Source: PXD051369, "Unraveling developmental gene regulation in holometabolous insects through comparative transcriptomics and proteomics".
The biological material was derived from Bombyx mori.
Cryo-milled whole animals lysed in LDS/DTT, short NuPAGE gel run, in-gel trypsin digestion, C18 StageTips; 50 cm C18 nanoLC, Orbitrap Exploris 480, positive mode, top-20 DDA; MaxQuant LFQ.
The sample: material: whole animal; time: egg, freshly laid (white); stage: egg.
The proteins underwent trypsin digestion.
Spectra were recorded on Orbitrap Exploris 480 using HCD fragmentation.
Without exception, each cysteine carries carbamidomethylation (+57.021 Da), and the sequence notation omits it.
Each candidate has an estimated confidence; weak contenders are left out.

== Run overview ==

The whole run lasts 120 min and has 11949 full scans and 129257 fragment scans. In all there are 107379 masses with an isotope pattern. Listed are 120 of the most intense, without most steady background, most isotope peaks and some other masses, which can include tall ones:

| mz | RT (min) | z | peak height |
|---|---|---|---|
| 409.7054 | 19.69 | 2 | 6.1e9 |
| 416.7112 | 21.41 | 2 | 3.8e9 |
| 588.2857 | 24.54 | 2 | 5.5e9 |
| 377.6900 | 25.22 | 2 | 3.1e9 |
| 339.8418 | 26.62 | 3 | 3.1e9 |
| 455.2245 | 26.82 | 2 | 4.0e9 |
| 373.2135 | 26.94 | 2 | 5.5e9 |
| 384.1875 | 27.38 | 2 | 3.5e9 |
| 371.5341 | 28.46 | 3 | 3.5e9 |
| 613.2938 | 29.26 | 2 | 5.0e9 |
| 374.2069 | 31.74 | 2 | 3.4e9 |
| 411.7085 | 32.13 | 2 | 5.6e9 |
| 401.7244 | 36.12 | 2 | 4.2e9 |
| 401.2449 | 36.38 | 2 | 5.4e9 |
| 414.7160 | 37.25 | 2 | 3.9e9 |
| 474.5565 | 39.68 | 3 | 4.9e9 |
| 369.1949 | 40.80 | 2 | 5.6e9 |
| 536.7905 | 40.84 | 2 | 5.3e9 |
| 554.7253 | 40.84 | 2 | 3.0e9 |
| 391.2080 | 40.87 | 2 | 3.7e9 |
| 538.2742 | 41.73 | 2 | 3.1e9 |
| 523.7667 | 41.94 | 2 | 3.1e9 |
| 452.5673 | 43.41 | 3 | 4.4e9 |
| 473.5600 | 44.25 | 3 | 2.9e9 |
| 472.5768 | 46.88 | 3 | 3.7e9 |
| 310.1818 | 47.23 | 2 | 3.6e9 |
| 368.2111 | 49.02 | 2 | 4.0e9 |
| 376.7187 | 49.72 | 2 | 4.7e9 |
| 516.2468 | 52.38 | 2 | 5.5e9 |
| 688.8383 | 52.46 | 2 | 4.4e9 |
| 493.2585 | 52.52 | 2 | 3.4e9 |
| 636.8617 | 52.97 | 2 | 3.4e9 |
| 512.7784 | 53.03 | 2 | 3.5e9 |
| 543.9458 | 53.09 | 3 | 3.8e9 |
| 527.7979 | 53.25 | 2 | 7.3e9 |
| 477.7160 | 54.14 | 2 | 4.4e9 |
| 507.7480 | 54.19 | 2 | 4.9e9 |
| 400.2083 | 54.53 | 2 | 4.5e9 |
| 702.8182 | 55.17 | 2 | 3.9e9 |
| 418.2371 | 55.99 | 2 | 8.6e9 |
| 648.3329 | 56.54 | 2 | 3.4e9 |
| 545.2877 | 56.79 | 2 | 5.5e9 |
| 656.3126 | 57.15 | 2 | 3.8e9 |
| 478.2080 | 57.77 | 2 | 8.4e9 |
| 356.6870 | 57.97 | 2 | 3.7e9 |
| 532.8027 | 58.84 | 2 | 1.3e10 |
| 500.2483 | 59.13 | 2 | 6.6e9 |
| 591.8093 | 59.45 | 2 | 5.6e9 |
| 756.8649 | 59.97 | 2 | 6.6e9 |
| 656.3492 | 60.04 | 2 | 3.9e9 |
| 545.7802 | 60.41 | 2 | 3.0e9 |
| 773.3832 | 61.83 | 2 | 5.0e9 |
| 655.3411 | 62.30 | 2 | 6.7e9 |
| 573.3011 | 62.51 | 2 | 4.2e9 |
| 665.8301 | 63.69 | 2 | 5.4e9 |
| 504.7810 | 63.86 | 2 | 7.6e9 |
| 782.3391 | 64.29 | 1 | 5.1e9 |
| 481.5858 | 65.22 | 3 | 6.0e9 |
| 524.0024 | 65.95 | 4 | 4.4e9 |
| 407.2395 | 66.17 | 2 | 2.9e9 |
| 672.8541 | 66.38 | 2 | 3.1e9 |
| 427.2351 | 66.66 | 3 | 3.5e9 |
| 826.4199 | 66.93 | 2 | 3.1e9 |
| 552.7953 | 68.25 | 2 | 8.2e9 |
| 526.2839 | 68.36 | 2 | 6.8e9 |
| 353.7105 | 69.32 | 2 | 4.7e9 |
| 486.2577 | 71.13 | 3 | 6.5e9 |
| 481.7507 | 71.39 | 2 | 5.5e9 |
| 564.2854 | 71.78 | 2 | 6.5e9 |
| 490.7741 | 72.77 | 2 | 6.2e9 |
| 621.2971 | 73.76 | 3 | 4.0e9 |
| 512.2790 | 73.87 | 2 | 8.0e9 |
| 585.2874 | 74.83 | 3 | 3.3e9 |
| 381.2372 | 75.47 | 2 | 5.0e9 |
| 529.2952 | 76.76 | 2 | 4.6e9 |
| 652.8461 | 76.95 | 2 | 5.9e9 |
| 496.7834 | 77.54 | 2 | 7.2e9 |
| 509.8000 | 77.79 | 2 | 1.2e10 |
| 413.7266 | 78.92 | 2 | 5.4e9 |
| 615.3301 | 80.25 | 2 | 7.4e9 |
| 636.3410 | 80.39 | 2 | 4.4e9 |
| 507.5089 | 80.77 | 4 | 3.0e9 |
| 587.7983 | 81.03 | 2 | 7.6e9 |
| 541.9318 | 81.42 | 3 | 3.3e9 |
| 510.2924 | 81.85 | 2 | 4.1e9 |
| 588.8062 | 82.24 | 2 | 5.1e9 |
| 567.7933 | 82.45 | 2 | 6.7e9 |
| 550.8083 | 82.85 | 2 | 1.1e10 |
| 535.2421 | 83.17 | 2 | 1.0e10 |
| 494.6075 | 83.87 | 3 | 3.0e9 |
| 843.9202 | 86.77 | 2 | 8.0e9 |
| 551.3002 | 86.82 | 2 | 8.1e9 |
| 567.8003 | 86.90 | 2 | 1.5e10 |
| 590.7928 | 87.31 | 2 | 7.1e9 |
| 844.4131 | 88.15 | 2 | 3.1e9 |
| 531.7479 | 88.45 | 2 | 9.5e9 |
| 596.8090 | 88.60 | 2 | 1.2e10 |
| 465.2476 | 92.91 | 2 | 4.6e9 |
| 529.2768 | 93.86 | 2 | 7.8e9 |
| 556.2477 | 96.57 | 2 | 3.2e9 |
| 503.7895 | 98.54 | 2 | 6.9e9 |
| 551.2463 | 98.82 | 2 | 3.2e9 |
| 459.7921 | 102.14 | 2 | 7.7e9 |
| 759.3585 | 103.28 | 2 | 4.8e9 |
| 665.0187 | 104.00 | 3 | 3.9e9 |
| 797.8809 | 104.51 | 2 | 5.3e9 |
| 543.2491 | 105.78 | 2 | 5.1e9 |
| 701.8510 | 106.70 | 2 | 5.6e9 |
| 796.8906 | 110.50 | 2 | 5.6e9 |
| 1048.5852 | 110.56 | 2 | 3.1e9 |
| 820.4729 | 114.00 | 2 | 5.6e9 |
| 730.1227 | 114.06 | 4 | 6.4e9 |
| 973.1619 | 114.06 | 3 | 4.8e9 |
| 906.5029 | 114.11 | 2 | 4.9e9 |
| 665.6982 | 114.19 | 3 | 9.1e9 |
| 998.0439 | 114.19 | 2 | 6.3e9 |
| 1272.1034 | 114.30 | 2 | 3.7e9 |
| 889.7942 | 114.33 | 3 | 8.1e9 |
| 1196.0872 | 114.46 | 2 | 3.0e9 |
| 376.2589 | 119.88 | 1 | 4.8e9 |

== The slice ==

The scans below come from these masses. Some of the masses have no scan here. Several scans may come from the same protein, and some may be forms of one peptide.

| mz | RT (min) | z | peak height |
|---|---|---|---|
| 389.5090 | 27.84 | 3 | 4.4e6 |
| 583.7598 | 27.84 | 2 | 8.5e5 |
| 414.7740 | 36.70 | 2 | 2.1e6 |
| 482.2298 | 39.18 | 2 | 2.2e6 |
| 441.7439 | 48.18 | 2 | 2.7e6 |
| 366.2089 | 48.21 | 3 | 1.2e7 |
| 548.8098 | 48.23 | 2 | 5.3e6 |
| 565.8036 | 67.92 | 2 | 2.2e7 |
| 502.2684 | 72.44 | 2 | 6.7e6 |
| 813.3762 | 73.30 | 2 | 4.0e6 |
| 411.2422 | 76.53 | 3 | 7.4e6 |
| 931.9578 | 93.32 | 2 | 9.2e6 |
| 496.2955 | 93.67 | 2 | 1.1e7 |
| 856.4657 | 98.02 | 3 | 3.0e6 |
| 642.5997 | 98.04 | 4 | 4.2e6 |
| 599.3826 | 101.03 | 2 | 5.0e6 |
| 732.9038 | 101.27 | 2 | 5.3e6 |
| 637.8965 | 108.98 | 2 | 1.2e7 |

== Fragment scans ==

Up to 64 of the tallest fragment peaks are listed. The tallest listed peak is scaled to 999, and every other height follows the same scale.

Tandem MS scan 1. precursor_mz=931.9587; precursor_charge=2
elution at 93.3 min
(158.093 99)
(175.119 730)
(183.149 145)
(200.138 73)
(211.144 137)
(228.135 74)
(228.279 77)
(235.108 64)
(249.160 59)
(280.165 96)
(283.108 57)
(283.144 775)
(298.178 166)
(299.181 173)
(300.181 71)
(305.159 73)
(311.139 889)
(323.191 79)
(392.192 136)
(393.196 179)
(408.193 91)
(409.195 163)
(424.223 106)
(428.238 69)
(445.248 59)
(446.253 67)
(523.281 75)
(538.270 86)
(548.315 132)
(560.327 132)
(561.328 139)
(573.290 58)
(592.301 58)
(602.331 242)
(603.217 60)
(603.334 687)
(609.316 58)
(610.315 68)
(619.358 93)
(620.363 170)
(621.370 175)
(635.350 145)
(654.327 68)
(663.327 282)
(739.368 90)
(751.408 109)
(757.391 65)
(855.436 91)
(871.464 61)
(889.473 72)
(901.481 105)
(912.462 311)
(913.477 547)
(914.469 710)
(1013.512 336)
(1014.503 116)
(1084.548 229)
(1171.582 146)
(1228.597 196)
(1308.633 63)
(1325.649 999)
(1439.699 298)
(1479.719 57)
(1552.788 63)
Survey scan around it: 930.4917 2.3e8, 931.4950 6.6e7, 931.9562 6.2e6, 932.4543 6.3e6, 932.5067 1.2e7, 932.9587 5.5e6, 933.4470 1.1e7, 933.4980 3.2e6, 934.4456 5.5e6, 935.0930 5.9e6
Peak assignments: 175.119 y1 +R, 548.315 y4 +PLY, 635.350 y5 +S, 855.436 y7 +GY, 912.462 y8 +G, 1013.512 y9 +T, 1084.548 y10 +A, 1171.582 y11 +S, 1228.597 y12 +G, 1325.649 y13 +P, 663.327 y13 2+, 1439.699 y14 +N, 1552.788 y15 +I, 311.139 b2 +FY, 424.223 b3 +I, 538.270 b4 +N, 158.093 y1-NH3, 1308.633 y13-NH3, 654.327 y13-H2O 2+, 283.144 a2, 183.149 int(PL-CO), 200.138 int(IN-CO), 211.144 int(PL), 228.135 int(IN), 280.165 int(SPL-H2O), 298.178 int(SPL)
Suggested sequence: FYINPGSATGGYSPLYR - very high

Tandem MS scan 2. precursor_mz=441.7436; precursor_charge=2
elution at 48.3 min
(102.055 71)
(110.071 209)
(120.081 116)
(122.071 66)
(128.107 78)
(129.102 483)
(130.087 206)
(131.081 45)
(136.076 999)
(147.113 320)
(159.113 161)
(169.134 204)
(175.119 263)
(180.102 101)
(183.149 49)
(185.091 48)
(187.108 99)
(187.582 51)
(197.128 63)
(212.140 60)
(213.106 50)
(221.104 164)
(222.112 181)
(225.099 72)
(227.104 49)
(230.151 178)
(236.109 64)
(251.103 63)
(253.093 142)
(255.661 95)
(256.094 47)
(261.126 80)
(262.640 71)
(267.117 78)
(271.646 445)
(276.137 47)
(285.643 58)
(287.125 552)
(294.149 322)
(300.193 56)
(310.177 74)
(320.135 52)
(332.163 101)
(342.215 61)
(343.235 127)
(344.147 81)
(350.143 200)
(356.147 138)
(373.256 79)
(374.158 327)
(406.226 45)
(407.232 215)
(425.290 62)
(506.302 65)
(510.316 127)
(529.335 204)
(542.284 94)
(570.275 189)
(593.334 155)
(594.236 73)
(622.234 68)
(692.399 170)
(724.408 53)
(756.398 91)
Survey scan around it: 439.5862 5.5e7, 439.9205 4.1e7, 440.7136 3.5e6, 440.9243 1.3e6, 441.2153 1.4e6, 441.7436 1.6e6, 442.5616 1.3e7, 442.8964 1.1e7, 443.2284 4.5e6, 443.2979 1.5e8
Peak assignments: 175.119 y1 +R, 373.256 y3 +VV, 510.316 y4 +H, 255.661 y4 2+, 724.408 y6 +DV, 406.226 y7 2+ +S, 256.094 b3-H2O, 131.081 a2, 110.071 imm(H)
Suggested sequence: ASDVHVVR - moderate

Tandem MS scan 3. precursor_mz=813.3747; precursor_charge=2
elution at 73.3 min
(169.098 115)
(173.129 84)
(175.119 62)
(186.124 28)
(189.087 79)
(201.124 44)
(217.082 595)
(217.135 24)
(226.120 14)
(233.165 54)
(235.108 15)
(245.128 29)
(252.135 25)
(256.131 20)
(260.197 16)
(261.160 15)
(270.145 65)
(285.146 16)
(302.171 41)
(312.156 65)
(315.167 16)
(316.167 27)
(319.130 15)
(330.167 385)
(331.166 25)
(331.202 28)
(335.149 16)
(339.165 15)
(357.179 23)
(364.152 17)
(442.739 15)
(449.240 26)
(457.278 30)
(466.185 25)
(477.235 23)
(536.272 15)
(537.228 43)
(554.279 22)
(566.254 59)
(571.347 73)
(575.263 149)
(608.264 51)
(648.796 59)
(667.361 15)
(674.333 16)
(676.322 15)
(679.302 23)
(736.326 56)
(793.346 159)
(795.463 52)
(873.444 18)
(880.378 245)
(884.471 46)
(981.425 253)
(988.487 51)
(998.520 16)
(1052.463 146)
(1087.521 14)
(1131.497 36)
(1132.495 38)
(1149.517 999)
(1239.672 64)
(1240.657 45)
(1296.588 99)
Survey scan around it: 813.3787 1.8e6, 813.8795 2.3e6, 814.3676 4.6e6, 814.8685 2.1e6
Peak assignments: 175.119 y1 +R, 335.149 y2 +C, 537.228 y4 +AM, 608.264 y5 +A, 679.302 y6 +A, 736.326 y7 +G, 793.346 y8 +G, 880.378 y9 +S, 981.425 y10 +T, 1052.463 y11 +A, 1149.517 y12 +P, 575.263 y12 2+, 1296.588 y13 +F, 648.796 y13 2+, 217.082 b2 +SE, 330.167 b3 +I, 477.235 b4 +F, 1131.497 y12-H2O, 1132.495 y12-NH3, 566.254 y12-H2O 2+, 312.156 b3-H2O, 189.087 a2, 302.171 a3, 449.240 a4, 169.098 int(PA), 217.135 int(FP-CO), 233.165 int(IF-CO), 245.128 int(FP), 252.135 int(PAT-H2O), 261.160 int(IF), 270.145 int(PAT), 316.167 int(FPA), 357.179 int(PATS)
Suggested sequence: SEIFPATSGGAAAMCR - very high

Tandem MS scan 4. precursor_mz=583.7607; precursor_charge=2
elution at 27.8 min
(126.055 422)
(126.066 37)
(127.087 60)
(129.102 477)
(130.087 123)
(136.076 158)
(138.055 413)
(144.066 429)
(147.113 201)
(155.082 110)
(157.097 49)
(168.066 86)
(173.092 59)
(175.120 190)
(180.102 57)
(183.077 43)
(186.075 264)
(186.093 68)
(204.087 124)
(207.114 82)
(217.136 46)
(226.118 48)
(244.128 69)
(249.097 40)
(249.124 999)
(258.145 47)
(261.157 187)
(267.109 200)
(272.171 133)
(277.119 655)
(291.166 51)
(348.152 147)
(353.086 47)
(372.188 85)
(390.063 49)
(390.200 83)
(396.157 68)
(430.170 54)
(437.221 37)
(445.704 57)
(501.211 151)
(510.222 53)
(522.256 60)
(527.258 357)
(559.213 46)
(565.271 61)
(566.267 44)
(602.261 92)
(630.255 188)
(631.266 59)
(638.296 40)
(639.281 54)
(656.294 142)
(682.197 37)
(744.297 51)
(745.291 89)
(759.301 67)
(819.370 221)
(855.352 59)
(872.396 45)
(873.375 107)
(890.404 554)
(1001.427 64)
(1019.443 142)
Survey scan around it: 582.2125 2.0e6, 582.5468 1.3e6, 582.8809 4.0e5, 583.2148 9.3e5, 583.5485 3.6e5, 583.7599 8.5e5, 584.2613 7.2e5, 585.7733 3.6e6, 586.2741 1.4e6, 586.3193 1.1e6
Peak assignments: 147.113 y1 +K, 261.157 y2 +N, 390.200 y3 +E, 527.258 y4 +H, 656.294 y5 +E, 819.370 y6 +Y, 890.404 y7 +A, 445.704 y7 2+, 1019.443 y8 +E, 510.222 y8 2+, 277.119 b2 +FE, 348.152 b3 +A, 129.102 y1-H2O, 130.087 y1-NH3, 244.128 y2-NH3, 372.188 y3-H2O, 638.296 y5-H2O, 639.281 y5-NH3, 872.396 y7-H2O, 873.375 y7-NH3, 1001.427 y8-H2O, 759.301 b6-H2O, 249.124 a2, 249.097 int(EH-H2O), 267.109 int(EH), 430.170 int(YEH), 501.211 int(AYEH), 559.213 int(YEHE), 136.076 imm(Y)
Suggested sequence: FEAYEHENK - very high

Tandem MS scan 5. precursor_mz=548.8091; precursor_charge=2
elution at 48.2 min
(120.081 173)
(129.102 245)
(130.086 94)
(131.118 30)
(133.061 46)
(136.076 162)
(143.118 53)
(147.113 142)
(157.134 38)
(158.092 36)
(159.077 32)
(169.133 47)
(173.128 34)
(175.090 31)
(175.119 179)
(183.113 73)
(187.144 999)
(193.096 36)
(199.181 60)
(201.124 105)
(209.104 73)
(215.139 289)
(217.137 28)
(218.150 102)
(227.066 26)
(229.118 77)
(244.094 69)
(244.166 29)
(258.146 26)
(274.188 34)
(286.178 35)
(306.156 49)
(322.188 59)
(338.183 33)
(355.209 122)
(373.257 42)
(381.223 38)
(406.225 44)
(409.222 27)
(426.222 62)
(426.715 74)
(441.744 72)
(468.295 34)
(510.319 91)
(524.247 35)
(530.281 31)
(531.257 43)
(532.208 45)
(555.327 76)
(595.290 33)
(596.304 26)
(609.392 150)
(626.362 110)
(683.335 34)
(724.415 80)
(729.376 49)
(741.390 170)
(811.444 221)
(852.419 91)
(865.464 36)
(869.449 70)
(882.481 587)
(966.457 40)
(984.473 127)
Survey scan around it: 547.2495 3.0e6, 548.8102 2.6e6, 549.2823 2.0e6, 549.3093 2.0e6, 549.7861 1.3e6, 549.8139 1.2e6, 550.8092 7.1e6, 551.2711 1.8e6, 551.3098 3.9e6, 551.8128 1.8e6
Peak assignments: 175.119 y1 +R, 274.188 y2 +V, 373.257 y3 +V, 510.319 y4 +H, 724.415 y6 +DV, 811.444 y7 +S, 406.225 y7 2+, 882.481 y8 +A, 441.744 y8 2+, 215.139 b2 +TL, 286.178 b3 +A, 158.092 y1-NH3, 187.144 a2, 159.077 int(AS)
Suggested sequence: TLASDVHVVR - very high

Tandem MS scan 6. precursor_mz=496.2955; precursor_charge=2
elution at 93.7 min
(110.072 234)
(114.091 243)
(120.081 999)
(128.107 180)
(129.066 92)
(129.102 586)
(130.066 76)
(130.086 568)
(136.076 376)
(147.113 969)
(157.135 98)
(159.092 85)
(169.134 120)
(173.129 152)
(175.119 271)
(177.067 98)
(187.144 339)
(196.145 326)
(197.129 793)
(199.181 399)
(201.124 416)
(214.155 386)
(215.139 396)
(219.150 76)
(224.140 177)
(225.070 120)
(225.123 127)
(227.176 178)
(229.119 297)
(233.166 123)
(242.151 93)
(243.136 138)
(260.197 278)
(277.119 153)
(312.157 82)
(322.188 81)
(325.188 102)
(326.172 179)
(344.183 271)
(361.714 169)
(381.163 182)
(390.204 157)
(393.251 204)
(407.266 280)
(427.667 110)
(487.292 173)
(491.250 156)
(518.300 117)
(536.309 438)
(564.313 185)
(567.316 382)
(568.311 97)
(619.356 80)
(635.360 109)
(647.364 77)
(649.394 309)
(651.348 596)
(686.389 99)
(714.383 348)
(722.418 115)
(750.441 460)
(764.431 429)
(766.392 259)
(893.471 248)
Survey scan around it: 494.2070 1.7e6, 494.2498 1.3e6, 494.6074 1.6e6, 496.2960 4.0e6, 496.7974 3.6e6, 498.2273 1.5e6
Peak assignments: 147.113 y1 +K, 260.197 y2 +I, 407.266 y3 +F, 536.309 y4 +E, 649.394 y5 +L, 750.441 y6 +T, 242.151 b2 +QL, 129.102 y1-H2O, 130.086 y1-NH3, 518.300 y4-H2O, 224.140 b2-H2O, 225.123 b2-NH3, 325.188 b3-H2O, 326.172 b3-NH3, 567.316 b5-H2O, 714.383 b6-H2O, 214.155 a2, 487.292 precursor-H2O 2+, 344.183 int(TLE), 390.204 int(LEF), 491.250 int(TLEF), 120.081 imm(F)
Suggested sequence: QLTLEFIK - very high

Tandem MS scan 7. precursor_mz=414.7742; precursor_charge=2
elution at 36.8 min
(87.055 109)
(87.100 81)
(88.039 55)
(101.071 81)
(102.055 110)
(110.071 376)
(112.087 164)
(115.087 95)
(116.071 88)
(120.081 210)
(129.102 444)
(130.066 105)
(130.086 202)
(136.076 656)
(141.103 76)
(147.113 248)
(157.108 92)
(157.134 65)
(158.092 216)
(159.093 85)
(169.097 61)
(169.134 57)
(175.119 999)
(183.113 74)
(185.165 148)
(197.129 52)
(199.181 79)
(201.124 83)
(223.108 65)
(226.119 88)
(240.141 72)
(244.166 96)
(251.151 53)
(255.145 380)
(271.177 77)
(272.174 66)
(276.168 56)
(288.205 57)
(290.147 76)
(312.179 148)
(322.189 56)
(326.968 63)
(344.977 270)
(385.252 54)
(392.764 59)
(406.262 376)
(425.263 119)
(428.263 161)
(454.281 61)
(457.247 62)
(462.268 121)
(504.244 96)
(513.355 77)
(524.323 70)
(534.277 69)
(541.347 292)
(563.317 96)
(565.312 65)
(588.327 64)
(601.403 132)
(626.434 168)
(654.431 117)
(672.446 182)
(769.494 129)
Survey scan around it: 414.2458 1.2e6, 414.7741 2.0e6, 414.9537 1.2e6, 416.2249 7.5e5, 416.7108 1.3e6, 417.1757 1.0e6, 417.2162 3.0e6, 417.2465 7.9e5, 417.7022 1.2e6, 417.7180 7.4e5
Peak assignments: 175.119 y1 +R, 288.205 y2 +I, 601.403 y5 +TVL, 672.446 y6 +A, 428.263 b4, 541.347 b5 +L, 271.177 b5 2+, 654.431 b6 +I, 157.108 y1-H2O, 158.092 y1-NH3, 524.323 b5-NH3, 513.355 a5, 626.434 a6, 406.262 precursor-NH3 2+, 112.087 imm(R-NH3)
Suggested sequence: RATVLIR - high

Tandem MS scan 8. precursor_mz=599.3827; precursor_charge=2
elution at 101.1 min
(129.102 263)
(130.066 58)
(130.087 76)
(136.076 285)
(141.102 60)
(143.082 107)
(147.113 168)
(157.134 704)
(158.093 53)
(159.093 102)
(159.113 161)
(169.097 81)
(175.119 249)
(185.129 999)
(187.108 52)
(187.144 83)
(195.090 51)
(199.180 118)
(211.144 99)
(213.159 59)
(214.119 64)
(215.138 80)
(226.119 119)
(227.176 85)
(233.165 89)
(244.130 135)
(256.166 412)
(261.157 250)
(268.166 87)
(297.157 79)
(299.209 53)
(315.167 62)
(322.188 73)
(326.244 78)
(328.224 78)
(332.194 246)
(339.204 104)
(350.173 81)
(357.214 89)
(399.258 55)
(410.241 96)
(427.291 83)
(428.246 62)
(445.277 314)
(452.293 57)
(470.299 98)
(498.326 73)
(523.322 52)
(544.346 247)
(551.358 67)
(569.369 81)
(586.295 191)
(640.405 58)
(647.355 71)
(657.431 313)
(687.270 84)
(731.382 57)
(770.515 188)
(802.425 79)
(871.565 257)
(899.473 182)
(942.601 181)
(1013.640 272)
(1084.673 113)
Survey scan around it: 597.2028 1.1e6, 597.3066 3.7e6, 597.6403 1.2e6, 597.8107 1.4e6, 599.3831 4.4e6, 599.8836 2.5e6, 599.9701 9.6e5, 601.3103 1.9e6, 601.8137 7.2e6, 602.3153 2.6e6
Peak assignments: 147.113 y1 +K, 261.157 y2 +N, 332.194 y3 +A, 445.277 y4 +L, 544.346 y5 +V, 657.431 y6 +L, 770.515 y7 +L, 871.565 y8 +T, 942.601 y9 +A, 1013.640 y10 +A, 1084.673 y11 +A, 185.129 b2 +LA, 256.166 b3 +A, 129.102 y1-H2O, 130.087 y1-NH3, 244.130 y2-NH3, 315.167 y3-NH3, 640.405 y6-NH3, 410.241 b5-H2O, 523.322 b6-H2O, 157.134 a2, 143.082 int(AA), 187.144 int(TL-CO), 199.180 int(LL-CO), 213.159 int(LV), 214.119 int(AAA), 215.138 int(TL), 227.176 int(LL), 326.244 int(LLV), 328.224 int(TLL), 357.214 int(AATL), 399.258 int(ATLL), 427.291 int(TLLV)
Suggested sequence: LAAATLLVLANK - very high
Probable co-eluting peptide: GHVYDDVLPALEQWR [z=3] - 175.119 y1, 195.090 b2, 687.270 b6, 731.382 y5, 802.425 y6, 899.473 y7

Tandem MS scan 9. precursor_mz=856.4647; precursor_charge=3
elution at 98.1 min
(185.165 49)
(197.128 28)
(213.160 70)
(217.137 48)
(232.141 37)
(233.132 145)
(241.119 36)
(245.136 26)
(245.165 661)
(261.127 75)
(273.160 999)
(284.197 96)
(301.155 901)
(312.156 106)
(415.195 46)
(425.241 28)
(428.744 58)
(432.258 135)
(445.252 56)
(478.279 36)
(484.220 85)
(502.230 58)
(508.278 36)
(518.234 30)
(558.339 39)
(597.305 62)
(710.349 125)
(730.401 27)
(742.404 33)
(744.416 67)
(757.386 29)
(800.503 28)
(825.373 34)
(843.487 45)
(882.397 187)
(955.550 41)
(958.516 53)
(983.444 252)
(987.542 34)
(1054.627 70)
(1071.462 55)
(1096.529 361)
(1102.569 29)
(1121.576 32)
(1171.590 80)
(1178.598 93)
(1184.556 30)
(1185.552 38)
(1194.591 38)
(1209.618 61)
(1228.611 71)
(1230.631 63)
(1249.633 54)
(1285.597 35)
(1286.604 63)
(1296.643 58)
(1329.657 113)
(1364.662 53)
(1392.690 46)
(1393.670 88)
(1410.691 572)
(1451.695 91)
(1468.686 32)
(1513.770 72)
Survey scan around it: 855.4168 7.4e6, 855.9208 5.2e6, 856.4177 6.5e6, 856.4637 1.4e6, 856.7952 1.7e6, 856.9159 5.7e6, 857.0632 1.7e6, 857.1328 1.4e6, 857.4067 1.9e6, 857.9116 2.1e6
Peak assignments: 800.503 y7, 1230.631 y11, 1513.770 y13 +PW, 757.386 y13 2+, 284.197 b3 +IGL, 428.744 b8 2+, 955.550 b9 +V, 478.279 b9 2+, 1054.627 b10 +V
Suggested sequence: IGLIHGHQVVPWGDEESLALIQR - high

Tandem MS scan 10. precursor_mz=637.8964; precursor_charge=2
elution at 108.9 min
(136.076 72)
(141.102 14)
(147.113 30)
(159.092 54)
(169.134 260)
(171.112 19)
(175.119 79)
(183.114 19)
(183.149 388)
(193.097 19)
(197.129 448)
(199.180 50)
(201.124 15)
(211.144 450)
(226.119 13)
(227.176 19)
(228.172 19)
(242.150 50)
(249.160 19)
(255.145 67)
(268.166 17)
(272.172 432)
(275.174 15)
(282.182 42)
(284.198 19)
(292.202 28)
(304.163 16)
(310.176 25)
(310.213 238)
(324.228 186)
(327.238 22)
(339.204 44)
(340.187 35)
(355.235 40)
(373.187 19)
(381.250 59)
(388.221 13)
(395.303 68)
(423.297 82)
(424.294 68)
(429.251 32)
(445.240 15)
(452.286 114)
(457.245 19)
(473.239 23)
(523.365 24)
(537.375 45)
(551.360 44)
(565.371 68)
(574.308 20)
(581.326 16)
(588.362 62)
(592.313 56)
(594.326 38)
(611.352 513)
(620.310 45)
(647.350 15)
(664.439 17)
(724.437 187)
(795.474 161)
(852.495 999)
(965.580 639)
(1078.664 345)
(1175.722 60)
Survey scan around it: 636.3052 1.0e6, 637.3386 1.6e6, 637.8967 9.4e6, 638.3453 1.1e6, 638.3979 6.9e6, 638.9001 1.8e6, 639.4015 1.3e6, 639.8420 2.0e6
Peak assignments: 175.119 y1 +R, 272.172 y2 +P, 611.352 y5 +PLE, 724.437 y6 +L, 795.474 y7 +A, 852.495 y8 +G, 965.580 y9 +L, 1078.664 y10 +L, 1175.722 y11 +P, 588.362 y11 2+, 197.129 b2 +VP, 310.213 b3 +L, 423.297 b4 +L, 551.360 b6 +GA, 664.439 b7 +L, 255.145 y2-NH3, 594.326 y5-NH3, 292.202 b3-H2O, 169.134 a2, 395.303 a4, 523.365 a6, 171.112 int(LG), 183.149 int(PL-CO), 199.180 int(LL-CO), 211.144 int(PL), 227.176 int(LL), 242.150 int(LGA), 282.182 int(ALP), 284.198 int(LLG), 324.228 int(PLL), 339.204 int(GALP), 340.187 int(PLE), 355.235 int(LLGA), 381.250 int(PLLG), 452.286 int(PLLGA), 565.371 int(PLLGAL)
Suggested sequence: VPLLGALPLEPR - very high

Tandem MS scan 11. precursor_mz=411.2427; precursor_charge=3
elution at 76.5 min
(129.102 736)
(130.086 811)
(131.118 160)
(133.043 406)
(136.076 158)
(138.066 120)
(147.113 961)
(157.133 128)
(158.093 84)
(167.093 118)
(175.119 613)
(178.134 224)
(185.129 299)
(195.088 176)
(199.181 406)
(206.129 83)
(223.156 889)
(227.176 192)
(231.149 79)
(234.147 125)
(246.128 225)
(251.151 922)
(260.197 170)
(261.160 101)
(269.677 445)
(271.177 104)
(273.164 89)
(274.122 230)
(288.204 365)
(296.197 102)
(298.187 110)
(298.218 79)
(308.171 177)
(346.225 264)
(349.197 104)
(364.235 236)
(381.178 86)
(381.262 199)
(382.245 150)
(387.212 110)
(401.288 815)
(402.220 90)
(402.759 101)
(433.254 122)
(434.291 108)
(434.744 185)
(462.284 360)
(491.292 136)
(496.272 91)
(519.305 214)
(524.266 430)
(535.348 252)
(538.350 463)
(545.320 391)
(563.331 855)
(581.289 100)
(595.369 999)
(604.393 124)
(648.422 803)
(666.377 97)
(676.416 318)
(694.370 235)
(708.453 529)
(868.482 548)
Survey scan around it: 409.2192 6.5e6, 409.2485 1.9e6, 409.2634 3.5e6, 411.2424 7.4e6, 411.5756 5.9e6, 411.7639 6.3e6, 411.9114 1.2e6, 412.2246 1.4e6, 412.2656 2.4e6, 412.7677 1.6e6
Peak assignments: 175.119 y1 +R, 288.204 y2 +L, 401.288 y3 +L, 538.350 y4 +H, 269.677 y4 2+, 595.369 y5 +G, 298.187 y5 2+, 708.453 y6 +L, 868.482 y7 +C, 434.744 y7 2+, 491.292 y8 2+ +L, 251.151 b2 +HL, 364.235 b3 +L, 524.266 b4 +C, 694.370 b6 +LG, 158.093 y1-NH3, 271.177 y2-NH3, 346.225 b3-H2O, 223.156 a2, 496.272 a4, 666.377 a6, 167.093 int(GH-CO), 195.088 int(GH), 199.181 int(LL-CO), 227.176 int(LL), 246.128 int(LC-CO), 274.122 int(LC), 308.171 int(LGH), 133.043 imm(C(cam))
Suggested sequence: HLLCLGHLLR - very high

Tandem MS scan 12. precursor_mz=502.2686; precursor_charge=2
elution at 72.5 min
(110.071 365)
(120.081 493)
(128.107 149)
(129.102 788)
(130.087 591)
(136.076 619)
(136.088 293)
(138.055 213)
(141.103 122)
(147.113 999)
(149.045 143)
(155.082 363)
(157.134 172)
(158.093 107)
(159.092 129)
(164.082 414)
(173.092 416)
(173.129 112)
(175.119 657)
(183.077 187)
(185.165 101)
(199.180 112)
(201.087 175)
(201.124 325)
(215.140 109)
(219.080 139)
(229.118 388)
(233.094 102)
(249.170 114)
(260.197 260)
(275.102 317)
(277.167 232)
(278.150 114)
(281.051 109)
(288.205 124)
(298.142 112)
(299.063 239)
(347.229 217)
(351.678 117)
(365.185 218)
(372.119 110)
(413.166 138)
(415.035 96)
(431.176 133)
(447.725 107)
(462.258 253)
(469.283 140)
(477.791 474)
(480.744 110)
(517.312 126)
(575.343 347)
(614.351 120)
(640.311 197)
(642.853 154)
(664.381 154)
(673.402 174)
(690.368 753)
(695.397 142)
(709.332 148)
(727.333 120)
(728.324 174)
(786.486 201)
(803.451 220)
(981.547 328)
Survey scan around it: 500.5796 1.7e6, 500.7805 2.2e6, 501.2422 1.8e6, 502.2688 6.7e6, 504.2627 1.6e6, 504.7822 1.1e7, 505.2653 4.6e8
Peak assignments: 147.113 y1 +K, 260.197 y2 +I, 347.229 y3 +S, 462.258 y4 +D, 575.343 y5 +L, 690.368 y6 +D, 803.451 y7 +L, 201.087 b2 +EA, 129.102 y1-H2O, 130.087 y1-NH3, 183.077 b2-H2O, 173.092 a2, 431.176 int(DLDS)
Suggested sequence: EALDLDSIK - very high

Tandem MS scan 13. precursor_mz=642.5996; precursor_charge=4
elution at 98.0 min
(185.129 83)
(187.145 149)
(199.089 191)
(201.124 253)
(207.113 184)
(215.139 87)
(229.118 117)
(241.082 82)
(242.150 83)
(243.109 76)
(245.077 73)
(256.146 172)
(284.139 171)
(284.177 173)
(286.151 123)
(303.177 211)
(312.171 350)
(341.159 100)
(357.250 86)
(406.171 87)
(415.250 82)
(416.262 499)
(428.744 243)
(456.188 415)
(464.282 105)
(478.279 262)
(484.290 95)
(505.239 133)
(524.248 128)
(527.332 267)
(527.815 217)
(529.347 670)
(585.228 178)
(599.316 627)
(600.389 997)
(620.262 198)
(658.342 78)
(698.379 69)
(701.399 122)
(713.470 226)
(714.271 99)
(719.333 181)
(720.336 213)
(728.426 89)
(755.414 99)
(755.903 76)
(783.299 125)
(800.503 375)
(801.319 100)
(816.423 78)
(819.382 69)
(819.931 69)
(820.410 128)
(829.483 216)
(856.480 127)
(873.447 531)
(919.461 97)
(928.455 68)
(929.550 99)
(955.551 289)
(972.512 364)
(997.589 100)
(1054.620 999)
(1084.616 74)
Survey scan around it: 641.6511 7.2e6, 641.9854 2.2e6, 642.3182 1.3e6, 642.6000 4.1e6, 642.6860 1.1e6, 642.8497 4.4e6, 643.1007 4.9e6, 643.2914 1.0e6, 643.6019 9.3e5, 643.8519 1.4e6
Same neutral mass as scan 9, at another charge and at about the same time. Recurring here: that scan's b8 2+, b9, b9 2+, b10 and y7.
Peak assignments: 303.177 y2 +QR, 416.262 y3 +I, 529.347 y4 +L, 600.389 y5 +A, 713.470 y6 +L, 800.503 y7 +S, 929.550 y8 +E, 728.426 b7, 856.480 b8 +Q, 428.744 b8 2+, 955.551 b9 +V, 478.279 b9 2+, 1054.620 b10 +V, 527.815 b10 2+, 755.414 b14 2+, 819.931 b15 2+ +E, 286.151 y2-NH3, 919.461 b17-NH3 2+, 185.129 int(LA), 201.124 int(SL), 242.150 int(IQ), 245.077 int(DE), 256.146 int(PW-CO), 284.139 int(PW), 341.159 int(PWG), 456.188 int(PWGD), 714.271 int(PWGDEE)
Suggested sequence: IGLIHGHQVVPWGDEESLALIQR - very high

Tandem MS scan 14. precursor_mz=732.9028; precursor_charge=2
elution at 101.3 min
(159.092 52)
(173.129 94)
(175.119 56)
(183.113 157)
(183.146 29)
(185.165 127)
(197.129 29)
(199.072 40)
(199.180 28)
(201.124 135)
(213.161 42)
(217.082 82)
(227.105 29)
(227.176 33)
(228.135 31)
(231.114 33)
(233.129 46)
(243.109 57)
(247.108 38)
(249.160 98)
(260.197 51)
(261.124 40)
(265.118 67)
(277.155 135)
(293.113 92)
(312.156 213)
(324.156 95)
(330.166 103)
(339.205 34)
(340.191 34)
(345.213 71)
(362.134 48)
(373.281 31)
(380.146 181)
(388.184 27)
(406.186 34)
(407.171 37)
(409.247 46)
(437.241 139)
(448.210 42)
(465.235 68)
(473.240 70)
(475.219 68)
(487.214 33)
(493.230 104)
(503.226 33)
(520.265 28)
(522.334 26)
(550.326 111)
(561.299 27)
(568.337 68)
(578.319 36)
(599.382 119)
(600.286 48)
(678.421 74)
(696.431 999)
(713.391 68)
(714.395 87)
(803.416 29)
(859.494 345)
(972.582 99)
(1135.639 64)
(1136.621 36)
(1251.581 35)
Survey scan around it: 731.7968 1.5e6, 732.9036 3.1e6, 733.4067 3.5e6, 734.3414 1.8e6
Peak assignments: 260.197 y2 +LK, 373.281 y3 +I, 599.382 y5 +PE, 696.431 y6 +P, 859.494 y7 +Y, 972.582 y8 +L, 1135.639 y9 +Y, 201.124 b2 +LS, 330.166 b3 +E, 493.230 b4 +Y, 678.421 y6-H2O, 183.113 b2-H2O, 312.156 b3-H2O, 475.219 b4-H2O, 173.129 a2, 465.235 a4, 199.072 int(SE-H2O), 199.180 int(IL-CO), 217.082 int(SE), 227.105 int(PE), 227.176 int(IL), 233.129 int(YP-CO), 249.160 int(YL-CO), 261.124 int(YP), 265.118 int(EY-CO), 277.155 int(YL), 293.113 int(EY), 324.156 int(PPE), 362.134 int(SEY-H2O), 380.146 int(SEY), 437.241 int(PPEI), 550.326 int(PPEIL)
Suggested sequence: LSEYLYPPEILK - very high

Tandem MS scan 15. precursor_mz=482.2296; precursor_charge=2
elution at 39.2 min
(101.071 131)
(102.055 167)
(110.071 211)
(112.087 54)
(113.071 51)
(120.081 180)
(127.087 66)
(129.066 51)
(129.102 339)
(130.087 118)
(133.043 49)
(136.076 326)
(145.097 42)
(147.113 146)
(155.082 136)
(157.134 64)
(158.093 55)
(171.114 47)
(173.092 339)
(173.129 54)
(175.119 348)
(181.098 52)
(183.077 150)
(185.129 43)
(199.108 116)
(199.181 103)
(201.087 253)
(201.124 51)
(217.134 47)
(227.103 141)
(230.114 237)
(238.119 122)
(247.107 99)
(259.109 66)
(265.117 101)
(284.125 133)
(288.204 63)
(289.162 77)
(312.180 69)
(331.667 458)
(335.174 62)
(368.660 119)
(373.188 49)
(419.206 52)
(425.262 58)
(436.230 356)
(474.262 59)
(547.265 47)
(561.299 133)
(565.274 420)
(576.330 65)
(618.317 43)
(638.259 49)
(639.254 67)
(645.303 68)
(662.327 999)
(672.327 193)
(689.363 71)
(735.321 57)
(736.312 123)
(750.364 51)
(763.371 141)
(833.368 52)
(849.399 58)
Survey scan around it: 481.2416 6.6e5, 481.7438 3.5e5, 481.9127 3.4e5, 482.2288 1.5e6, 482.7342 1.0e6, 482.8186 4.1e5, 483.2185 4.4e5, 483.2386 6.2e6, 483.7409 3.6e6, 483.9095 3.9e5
Peak assignments: 175.119 y1 +R, 289.162 y2 +N, 436.230 y3 +F, 565.274 y4 +E, 662.327 y5 +P, 331.667 y5 2+, 763.371 y6 +T, 201.087 b2 +EA, 158.093 y1-NH3, 419.206 y3-NH3, 547.265 y4-H2O, 645.303 y5-NH3, 373.188 y6-H2O 2+, 183.077 b2-H2O, 284.125 b3-H2O, 102.055 a1, 173.092 a2, 171.114 int(TP-CO), 181.098 int(TP-H2O), 199.108 int(TP), 227.103 int(PE), 112.087 imm(R-NH3), 120.081 imm(F)
Suggested sequence: EATPEFNR - very high

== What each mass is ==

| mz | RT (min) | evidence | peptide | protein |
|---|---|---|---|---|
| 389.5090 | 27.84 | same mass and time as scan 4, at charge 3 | FEAYEHENK | Vacuolar protein sorting-associated protein 29 (A0A8R2HT71) |
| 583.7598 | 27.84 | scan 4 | FEAYEHENK | Vacuolar protein sorting-associated protein 29 (A0A8R2HT71) |
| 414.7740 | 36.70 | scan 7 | RATVLIR | Epidermal retinal dehydrogenase (Q1HQ03) |
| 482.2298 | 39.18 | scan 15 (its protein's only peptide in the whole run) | EATPEFNR | Alanine--glyoxylate aminotransferase 2, mitochondrial (A0A8R1WNA8) (rests on one peptide) |
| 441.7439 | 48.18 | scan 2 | ASDVHVVR (uncertain) | Vacuolar protein sorting-associated protein 29 (A0A8R2HT71), if the peptide is right |
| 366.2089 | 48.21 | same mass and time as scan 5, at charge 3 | TLASDVHVVR | Vacuolar protein sorting-associated protein 29 (A0A8R2HT71) |
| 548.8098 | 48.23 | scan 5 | TLASDVHVVR | Vacuolar protein sorting-associated protein 29 (A0A8R2HT71) |
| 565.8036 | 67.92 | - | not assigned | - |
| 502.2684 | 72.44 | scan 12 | EALDLDSIK | ADP-ribosylation factor-like protein 2 (A0A8R2AHB3) |
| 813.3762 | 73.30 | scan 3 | SEIFPATSGGAAAMCR | Cytosolic Fe-S cluster assembly factor NUBP1 homolog (A0A8R2QUW3) |
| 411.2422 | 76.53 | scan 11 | HLLCLGHLLR | Epidermal retinal dehydrogenase (Q1HQ03) |
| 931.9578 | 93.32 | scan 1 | FYINPGSATGGYSPLYR | Vacuolar protein sorting-associated protein 29 (A0A8R2HT71) |
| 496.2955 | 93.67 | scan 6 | QLTLEFIK | BTB domain-containing protein (A0A8R1WHS2) |
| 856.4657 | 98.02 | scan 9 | IGLIHGHQVVPWGDEESLALIQR | Vacuolar protein sorting-associated protein 29 (A0A8R2HT71) |
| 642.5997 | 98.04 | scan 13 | IGLIHGHQVVPWGDEESLALIQR | Vacuolar protein sorting-associated protein 29 (A0A8R2HT71) |
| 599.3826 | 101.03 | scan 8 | LAAATLLVLANK | ADP-ribosylation factor-like protein 2 (A0A8R2AHB3) |
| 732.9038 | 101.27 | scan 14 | LSEYLYPPEILK | Glucosamine 6-phosphate N-acetyltransferase (A0A8R2DKI6) |
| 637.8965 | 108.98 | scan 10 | VPLLGALPLEPR | Cytosolic Fe-S cluster assembly factor NUBP1 homolog (A0A8R2QUW3) |

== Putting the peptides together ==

- Scans 1, 4, 5, 9 and 13: 4 peptides of Vacuolar protein sorting-associated protein 29 (733048, A0A8R2HT71). These scans cover residues 51-60, 82-104 and 119-144 of its 182 residues. Scan 2 may belong here too.
- Scans 3 and 10: 2 peptides of Cytosolic Fe-S cluster assembly factor NUBP1 homolog (A0A8R2QUW3). These scans cover residues 247-262 and 266-277 of its 324 residues.
- Scans 7 and 11: 2 peptides of Epidermal retinal dehydrogenase (733110, Q1HQ03). These scans cover residues 294-303 and 308-314 of its 324 residues.
- Scans 8 and 12: 2 peptides of ADP-ribosylation factor-like protein 2 (A0A8R2AHB3). These scans cover residues 115-126 and 140-148 of its 184 residues.